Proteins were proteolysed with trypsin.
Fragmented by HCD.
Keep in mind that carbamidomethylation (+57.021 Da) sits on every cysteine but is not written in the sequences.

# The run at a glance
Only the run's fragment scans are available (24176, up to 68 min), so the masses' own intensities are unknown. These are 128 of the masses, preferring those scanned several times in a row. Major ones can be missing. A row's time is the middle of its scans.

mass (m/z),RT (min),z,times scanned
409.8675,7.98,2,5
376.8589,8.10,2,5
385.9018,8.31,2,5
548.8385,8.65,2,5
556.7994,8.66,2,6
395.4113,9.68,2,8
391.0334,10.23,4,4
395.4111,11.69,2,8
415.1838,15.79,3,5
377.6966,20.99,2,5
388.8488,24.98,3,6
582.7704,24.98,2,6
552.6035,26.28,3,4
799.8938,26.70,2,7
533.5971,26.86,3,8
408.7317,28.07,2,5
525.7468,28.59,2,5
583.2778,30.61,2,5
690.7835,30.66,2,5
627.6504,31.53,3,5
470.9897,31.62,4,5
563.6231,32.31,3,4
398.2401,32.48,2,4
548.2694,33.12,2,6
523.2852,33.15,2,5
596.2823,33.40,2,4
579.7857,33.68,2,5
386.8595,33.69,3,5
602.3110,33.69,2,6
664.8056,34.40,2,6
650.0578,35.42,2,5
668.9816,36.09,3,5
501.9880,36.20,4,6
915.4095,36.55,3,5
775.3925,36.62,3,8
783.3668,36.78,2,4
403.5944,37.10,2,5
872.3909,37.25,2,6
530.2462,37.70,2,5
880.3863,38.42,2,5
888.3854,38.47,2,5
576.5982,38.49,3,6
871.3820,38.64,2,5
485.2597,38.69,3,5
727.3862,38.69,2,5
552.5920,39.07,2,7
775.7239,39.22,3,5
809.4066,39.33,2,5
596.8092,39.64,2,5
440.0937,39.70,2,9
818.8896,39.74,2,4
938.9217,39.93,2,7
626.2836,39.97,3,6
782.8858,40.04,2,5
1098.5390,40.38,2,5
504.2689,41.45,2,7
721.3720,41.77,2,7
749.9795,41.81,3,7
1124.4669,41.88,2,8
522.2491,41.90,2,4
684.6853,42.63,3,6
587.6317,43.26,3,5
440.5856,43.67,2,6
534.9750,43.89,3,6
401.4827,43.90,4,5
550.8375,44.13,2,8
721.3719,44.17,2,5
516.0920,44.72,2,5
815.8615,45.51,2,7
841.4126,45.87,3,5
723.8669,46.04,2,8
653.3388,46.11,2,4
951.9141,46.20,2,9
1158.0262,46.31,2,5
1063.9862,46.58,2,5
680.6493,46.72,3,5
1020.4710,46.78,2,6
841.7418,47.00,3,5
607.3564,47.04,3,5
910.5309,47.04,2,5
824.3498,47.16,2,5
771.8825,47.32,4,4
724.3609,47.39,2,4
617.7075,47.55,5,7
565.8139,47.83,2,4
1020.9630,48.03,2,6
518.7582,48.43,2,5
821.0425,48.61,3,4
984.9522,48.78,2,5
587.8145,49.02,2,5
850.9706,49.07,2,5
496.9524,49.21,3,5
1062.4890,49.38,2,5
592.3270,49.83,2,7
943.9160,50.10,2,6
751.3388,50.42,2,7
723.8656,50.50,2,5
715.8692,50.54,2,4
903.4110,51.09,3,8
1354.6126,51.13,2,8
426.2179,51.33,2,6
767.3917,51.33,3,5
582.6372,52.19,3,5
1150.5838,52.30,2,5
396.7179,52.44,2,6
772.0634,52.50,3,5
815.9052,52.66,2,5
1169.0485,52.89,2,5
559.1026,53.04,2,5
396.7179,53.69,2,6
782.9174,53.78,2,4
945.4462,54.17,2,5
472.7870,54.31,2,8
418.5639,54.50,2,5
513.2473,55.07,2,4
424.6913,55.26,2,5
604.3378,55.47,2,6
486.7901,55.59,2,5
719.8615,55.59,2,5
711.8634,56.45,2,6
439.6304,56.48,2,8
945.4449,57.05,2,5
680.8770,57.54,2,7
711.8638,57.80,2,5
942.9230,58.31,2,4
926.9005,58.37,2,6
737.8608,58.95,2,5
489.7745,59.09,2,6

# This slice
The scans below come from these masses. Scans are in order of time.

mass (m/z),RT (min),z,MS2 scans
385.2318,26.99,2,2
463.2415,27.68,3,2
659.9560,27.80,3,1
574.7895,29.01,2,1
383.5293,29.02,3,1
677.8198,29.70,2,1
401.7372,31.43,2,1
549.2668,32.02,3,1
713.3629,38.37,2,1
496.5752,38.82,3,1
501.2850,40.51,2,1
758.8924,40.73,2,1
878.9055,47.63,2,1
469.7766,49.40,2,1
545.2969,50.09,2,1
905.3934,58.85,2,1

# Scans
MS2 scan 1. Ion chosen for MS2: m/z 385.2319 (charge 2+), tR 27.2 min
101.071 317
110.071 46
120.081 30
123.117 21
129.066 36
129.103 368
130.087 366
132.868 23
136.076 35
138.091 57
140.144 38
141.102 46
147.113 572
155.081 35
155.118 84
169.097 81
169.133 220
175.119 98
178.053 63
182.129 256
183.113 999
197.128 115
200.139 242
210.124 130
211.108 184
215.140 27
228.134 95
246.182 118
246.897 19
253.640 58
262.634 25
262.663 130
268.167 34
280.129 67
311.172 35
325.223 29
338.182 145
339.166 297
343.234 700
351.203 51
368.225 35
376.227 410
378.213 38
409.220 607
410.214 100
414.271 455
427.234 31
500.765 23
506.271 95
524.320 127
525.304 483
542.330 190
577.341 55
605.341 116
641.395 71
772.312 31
Peptide call: QVQAPVK
Probability correct: 0.99
Other contenders: none close
Peak identities: 101.07 a1, 129.10 y1-H2O, 130.09 y1-NH3, 141.10 internal-AP-CO, 147.11 y1, 169.10 internal-AP, 169.13 internal-PV-CO, 197.13 internal-PV, 200.14 a2, 210.12 b2-H2O, 211.11 b2-NH3, 228.13 b2, 246.18 y2, 268.17 internal-APV, 325.22 y3-H2O, 338.18 b3-H2O, 339.17 b3-NH3, 343.23 y3, 376.23 precursor-H2O²⁺, 409.22 b4-H2O, 414.27 y4, 427.23 b4, 506.27 b5-H2O, 525.30 y5-NH3, 542.33 y5, 605.34 b6-H2O, 641.40 y6

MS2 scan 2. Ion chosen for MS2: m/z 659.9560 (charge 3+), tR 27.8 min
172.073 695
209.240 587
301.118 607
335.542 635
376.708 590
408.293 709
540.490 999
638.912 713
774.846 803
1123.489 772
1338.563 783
Peptide call: NGEEPLTNGN[+0.9840]SDEESKEK
Probability correct: 0.55
Other contenders: NGEEPLTN[+0.9840]GNSDEESKEK - 0.25
Peak identities (best match): 172.07 b2, 301.12 b3, 774.85 y14²⁺, 1123.49 y10, 1338.56 y12

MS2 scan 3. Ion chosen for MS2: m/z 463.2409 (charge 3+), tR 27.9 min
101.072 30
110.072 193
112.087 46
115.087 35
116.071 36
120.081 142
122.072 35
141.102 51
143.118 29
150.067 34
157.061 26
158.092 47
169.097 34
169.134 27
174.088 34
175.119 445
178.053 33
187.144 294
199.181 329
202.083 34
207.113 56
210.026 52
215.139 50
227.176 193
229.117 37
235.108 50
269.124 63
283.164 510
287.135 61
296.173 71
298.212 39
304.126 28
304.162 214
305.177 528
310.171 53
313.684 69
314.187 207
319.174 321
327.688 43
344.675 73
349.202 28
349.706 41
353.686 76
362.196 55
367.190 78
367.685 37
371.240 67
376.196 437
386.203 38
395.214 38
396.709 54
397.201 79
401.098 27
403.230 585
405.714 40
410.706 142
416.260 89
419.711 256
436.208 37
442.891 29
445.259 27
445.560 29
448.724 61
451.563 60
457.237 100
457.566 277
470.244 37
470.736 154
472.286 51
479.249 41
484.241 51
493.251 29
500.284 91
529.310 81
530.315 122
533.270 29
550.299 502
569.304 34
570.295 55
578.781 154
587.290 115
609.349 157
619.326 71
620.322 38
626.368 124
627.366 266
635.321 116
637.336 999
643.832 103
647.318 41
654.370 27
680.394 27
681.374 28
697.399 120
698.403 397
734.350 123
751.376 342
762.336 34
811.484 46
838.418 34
Peptide call: TLREHNSFVER
Probability correct: 0.99
Other contenders: none close
Peak identities: 110.07 H immonium, 112.09 R-NH3 immonium, 120.08 F immonium, 158.09 y1-NH3, 174.09 internal-NS-CO, 175.12 y1, 187.14 a2, 202.08 internal-NS, 207.11 internal-SF-CO, 215.14 b2, 229.12 internal-VE, 235.11 internal-SF, 287.14 y2-NH3, 304.16 y2, 310.17 b5-H2O²⁺, 319.17 b5²⁺, 367.19 b6-H2O²⁺, 367.69 b6-NH3²⁺, 371.24 b3, 376.20 b6²⁺, 386.20 y3-NH3, 403.23 y3, 410.71 b7-H2O²⁺, 419.71 b7²⁺, 436.21 y7-NH3²⁺, 457.24 precursor-H2O³⁺, 457.57 precursor-NH3³⁺, 472.29 a4, 484.24 b8-H2O²⁺, 493.25 b8²⁺, 500.28 b4, 533.27 y4-NH3, 550.30 y4, 578.78 y9-NH3²⁺, 587.29 y9²⁺, 609.35 a5, 619.33 b5-H2O, 620.32 b5-NH3, 635.32 y10-NH3²⁺, 637.34 b5, 643.83 y10²⁺, 734.35 b6-NH3, 751.38 b6, 838.42 b7

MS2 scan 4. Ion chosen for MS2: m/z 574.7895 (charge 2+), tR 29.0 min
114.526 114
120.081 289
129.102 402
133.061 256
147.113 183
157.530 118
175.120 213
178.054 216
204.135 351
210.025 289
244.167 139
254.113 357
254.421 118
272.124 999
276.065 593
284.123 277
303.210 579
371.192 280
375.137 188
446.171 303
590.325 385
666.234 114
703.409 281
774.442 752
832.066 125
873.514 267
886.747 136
Peptide call: DCVAIATDKR
Probability correct: 0.99
Other contenders: none close
Peak identities: 175.12 y1, 276.07 b2, 303.21 y2, 375.14 b3, 446.17 b4, 590.33 y5, 703.41 y6, 774.44 y7, 873.51 y8

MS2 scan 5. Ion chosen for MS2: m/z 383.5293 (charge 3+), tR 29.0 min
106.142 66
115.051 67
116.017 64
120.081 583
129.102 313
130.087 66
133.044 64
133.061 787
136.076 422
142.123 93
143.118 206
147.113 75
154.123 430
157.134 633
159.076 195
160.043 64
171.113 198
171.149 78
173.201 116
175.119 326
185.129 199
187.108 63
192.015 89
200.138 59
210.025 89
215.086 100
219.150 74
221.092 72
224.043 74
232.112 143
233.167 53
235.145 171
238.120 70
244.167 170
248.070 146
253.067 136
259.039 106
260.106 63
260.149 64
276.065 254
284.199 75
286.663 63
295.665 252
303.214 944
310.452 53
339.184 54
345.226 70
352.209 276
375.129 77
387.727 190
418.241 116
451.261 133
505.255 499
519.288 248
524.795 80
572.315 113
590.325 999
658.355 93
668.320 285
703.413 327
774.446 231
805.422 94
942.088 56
The same neutral mass as scan 4, in a different charge state and at about the same time. The peaks in common include that scan's b2, b3, y1, y2, y5, y6 and y7.
Peptide call: DCVAIATDKR
Probability correct: 0.99
Other contenders: none close
Peak identities: 133.04 C(cam) immonium, 175.12 y1, 248.07 a2, 260.15 y4²⁺, 276.07 b2, 284.20 internal-VAI, 286.66 y5-H2O²⁺, 295.67 y5²⁺, 303.21 y2, 352.21 y6²⁺, 375.13 b3, 387.73 y7²⁺, 418.24 y3, 519.29 y4, 572.32 y5-H2O, 590.33 y5, 703.41 y6, 774.45 y7

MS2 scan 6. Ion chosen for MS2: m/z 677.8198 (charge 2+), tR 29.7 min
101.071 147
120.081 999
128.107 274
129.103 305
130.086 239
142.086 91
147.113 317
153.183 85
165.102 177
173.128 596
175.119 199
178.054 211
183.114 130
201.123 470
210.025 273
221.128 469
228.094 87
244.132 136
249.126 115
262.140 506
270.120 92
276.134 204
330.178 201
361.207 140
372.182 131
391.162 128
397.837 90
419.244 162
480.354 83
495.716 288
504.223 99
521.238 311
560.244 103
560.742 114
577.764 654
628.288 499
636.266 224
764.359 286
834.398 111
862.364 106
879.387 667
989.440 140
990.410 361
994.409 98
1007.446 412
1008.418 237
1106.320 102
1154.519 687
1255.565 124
Peptide call: VTFQDKDCVDK
Probability correct: 0.99
Other contenders: none close
Peak identities: 101.07 Q immonium, 120.08 F immonium, 129.10 y1-H2O, 130.09 y1-NH3, 147.11 y1, 173.13 a2, 183.11 b2-H2O, 201.12 b2, 221.13 internal-TF-CO, 244.13 y2-H2O, 249.13 internal-TF, 262.14 y2, 276.13 internal-FQ, 330.18 b3-H2O, 361.21 y3, 391.16 internal-FQD, 495.72 y8-NH3²⁺, 504.22 y8²⁺, 521.24 y4, 577.76 y9²⁺, 628.29 y10²⁺, 636.27 y5, 764.36 y6, 834.40 b7, 862.36 y7-NH3, 879.39 y7, 989.44 y8-H2O, 990.41 y8-NH3, 1007.45 y8, 1154.52 y9, 1255.57 y10

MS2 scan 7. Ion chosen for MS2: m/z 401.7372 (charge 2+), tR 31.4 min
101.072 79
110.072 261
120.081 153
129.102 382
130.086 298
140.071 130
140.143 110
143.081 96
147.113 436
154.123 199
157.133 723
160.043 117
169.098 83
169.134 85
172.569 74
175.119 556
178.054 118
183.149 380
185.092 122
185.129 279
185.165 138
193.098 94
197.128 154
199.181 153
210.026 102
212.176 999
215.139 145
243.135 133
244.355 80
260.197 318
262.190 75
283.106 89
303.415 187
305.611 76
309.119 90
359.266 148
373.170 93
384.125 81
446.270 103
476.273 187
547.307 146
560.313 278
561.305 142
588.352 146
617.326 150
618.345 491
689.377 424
Peptide call: LAAASELK
Probability correct: 0.99
Other contenders: none close
Peak identities: 129.10 y1-H2O, 130.09 y1-NH3, 147.11 y1, 157.13 a2, 185.13 b2, 260.20 y2, 476.27 y4, 547.31 y5, 618.35 y6, 689.38 y7

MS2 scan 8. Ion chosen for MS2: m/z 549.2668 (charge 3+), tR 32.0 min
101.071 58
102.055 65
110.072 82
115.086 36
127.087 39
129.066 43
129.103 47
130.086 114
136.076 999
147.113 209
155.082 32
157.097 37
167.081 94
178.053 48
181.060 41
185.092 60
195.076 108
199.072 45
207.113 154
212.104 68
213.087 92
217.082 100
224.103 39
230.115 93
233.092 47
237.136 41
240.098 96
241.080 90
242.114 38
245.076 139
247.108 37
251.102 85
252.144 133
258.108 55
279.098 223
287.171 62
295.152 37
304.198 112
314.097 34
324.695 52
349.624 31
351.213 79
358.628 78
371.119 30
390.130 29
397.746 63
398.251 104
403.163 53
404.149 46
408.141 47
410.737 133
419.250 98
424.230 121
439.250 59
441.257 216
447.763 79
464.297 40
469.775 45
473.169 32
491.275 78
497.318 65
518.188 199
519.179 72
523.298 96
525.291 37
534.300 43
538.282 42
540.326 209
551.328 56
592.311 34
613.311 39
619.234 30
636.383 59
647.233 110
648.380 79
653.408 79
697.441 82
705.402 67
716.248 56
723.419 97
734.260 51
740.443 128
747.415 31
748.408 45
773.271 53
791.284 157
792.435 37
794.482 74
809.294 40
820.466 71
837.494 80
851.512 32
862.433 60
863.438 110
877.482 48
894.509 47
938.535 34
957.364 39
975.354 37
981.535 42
Peptide call: no confident match

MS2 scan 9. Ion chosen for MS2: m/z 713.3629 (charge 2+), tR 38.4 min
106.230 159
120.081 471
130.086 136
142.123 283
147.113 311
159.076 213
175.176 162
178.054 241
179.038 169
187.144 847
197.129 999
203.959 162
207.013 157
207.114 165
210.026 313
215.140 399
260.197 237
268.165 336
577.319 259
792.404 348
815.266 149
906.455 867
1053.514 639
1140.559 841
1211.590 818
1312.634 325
Peptide call: ITASFNSQSTELK
Probability correct: 0.99
Other contenders: none close
Peak identities: 120.08 F immonium, 130.09 y1-NH3, 147.11 y1, 159.08 internal-AS, 187.14 a2, 197.13 b2-H2O, 215.14 b2, 260.20 y2, 268.17 b3-H2O, 577.32 y5, 792.40 y7, 906.46 y8, 1053.51 y9, 1140.56 y10, 1211.59 y11, 1312.63 y12

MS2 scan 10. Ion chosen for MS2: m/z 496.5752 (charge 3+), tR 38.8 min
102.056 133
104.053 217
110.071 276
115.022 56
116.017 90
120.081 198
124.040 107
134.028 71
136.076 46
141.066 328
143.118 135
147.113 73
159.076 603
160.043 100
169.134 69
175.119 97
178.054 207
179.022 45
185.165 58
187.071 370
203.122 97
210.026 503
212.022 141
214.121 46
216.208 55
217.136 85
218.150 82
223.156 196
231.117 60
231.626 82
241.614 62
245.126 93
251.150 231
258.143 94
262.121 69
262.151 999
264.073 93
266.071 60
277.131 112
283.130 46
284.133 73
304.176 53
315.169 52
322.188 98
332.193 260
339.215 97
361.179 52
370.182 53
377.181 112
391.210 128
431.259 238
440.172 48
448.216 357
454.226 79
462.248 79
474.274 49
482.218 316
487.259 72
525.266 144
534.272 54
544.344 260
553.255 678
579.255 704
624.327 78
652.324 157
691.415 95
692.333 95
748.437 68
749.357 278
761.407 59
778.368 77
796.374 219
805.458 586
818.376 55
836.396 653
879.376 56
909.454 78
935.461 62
Peptide call: HIACAVSGLMADSR
Probability correct: 0.99
Other contenders: none close
Peak identities: 104.05 M immonium, 110.07 H immonium, 159.08 internal-AD-CO, 175.12 y1, 187.07 internal-AD, 223.16 a2, 241.61 b4²⁺, 245.13 y2-NH3, 251.15 b2, 258.14 internal-AVS, 262.15 y2, 277.13 b5²⁺, 304.18 b3-H2O, 315.17 internal-AVSG, 322.19 b3, 361.18 b7-H2O²⁺, 370.18 b7²⁺, 377.18 y3, 448.22 y4, 454.23 a4, 482.22 b4, 553.26 b5, 579.26 y5, 624.33 a6, 652.32 b6, 692.33 y6, 749.36 y7, 778.37 b8-H2O, 796.37 b8, 818.38 y8-H2O, 836.40 y8, 909.45 b9, 935.46 y9

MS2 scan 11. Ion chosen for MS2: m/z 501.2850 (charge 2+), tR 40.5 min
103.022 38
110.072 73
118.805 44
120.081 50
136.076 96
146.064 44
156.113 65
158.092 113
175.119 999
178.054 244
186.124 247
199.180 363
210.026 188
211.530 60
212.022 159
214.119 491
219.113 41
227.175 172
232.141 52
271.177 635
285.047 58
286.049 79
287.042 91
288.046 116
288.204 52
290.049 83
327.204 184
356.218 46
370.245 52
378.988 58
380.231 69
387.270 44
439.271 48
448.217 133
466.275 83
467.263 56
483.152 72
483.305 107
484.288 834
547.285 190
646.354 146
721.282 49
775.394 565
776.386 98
Peptide call: LLEVVSEGR
Probability correct: 0.99
Other contenders: none close
Peak identities: 158.09 y1-NH3, 175.12 y1, 199.18 a2, 227.18 b2, 232.14 y2, 356.22 b3, 448.22 y4, 547.29 y5, 646.35 y6, 775.39 y7

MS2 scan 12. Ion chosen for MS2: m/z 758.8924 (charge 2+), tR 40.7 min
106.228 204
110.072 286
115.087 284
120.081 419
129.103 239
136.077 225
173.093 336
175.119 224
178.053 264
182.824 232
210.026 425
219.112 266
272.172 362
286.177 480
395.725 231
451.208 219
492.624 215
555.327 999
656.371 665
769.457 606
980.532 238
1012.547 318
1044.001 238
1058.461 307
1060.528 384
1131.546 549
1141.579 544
Peptide call: FARENEITPSVPR isolated at M+1
Probability correct: 0.85
Other contenders: none close
Peak identities: 120.08 F immonium, 175.12 y1, 219.11 b2, 272.17 y2, 555.33 y5, 656.37 y6, 769.46 y7, 1012.55 y9, 1141.58 y10

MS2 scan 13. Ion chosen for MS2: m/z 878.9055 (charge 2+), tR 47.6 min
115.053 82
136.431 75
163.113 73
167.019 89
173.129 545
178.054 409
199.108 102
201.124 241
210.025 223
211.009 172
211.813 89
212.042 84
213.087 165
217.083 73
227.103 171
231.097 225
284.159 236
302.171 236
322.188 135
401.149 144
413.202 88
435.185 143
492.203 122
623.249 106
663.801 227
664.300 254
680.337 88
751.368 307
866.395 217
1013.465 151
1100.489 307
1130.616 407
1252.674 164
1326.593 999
Peptide call: SITEPESFDATQEFR
Probability correct: 0.99
Other contenders: none close
Peak identities: 173.13 a2, 199.11 internal-EP-CO, 201.12 b2, 213.09 internal-TE-H2O, 217.08 internal-ES, 227.10 internal-EP, 231.10 internal-TE, 284.16 b3-H2O, 302.17 b3, 322.19 y2, 413.20 b4-H2O, 435.19 internal-FDAT, 663.80 y11²⁺, 664.30 y11²⁺ iso1, 680.34 y5, 751.37 y6, 866.40 y7, 1013.47 y8, 1100.49 y9, 1326.59 y11

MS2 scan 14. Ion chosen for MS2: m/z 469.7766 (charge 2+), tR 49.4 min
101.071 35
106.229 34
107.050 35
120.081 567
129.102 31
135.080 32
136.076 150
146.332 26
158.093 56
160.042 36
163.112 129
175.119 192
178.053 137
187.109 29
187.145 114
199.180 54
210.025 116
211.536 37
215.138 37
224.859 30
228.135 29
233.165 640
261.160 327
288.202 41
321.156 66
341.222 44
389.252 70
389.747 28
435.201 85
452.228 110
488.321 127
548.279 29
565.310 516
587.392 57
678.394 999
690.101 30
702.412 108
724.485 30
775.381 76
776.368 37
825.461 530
Peptide call: IFILNYR
Probability correct: 0.98
Other contenders: none close
Peak identities: 120.08 F immonium, 136.08 Y immonium, 158.09 y1-NH3, 175.12 y1, 228.14 internal-LN, 233.17 a2, 261.16 b2, 321.16 y2-NH3, 435.20 y3-NH3, 452.23 y3, 548.28 y4-NH3, 565.31 y4, 678.39 y5, 825.46 y6

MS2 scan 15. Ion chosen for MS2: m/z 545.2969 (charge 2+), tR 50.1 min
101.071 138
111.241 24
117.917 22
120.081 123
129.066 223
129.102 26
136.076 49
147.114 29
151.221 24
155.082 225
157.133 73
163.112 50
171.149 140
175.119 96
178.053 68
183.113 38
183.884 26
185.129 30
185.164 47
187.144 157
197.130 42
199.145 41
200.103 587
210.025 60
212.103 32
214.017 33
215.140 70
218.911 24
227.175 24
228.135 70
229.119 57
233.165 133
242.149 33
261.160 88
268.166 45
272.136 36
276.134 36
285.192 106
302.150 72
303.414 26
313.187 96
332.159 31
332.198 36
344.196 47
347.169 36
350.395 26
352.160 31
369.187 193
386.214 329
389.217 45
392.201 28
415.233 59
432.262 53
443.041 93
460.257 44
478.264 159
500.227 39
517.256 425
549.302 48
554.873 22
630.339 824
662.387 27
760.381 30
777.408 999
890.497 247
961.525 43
Peptide call: GAALFLMPNR
Probability correct: 0.99
Other contenders: none close
Peak identities: 101.07 a2, 120.08 F immonium, 129.07 b2, 157.13 internal-AL-CO, 175.12 y1, 185.13 internal-AL, 200.10 b3, 212.10 internal-PN, 233.17 internal-LF-CO, 261.16 internal-LF, 272.14 y2-NH3, 285.19 a4, 313.19 b4, 332.20 internal-ALF, 369.19 y3-NH3, 386.21 y3, 392.20 internal-FLM, 432.26 a5, 460.26 b5, 500.23 y4-NH3, 517.26 y4, 630.34 y5, 760.38 y6-NH3, 777.41 y6, 890.50 y7, 961.53 y8

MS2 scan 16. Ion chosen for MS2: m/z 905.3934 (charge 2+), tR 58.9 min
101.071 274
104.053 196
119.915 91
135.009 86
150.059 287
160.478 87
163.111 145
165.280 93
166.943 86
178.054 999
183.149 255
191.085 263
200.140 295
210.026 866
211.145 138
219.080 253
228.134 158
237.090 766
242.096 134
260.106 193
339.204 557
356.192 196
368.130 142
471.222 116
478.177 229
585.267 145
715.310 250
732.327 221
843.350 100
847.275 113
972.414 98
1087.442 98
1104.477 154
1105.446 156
Peptide call: NLQDNFQEDPIQMSM
Probability correct: 0.99
Other contenders: none close
Peak identities: 101.07 Q immonium, 104.05 M immonium, 150.06 y1, 183.15 internal-PI-CO, 200.14 a2, 211.15 internal-PI, 219.08 y2-H2O, 228.13 b2, 237.09 y2, 260.11 internal-QM, 339.20 internal-PIQ, 356.19 b3, 368.13 y3, 471.22 b4, 478.18 y4-H2O, 585.27 b5, 715.31 b6-NH3, 732.33 b6, 843.35 b7-NH3, 972.41 b8-NH3, 1087.44 b9-NH3, 1104.48 b9

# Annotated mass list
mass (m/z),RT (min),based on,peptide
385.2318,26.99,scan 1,QVQAPVK
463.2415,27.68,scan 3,TLREHNSFVER
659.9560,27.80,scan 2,NGEEPLTNGN[+0.9840]SDEESKEK (uncertain)
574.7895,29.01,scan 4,DCVAIATDKR
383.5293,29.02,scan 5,DCVAIATDKR
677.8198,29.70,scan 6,VTFQDKDCVDK
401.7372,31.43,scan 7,LAAASELK
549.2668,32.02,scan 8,unassigned
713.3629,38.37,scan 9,ITASFNSQSTELK
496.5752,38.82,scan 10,HIACAVSGLMADSR
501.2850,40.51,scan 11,LLEVVSEGR
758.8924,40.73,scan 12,FARENEITPSVPR isolated at M+1
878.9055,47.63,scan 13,SITEPESFDATQEFR
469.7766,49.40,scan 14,IFILNYR
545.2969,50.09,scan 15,GAALFLMPNR
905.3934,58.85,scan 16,NLQDNFQEDPIQMSM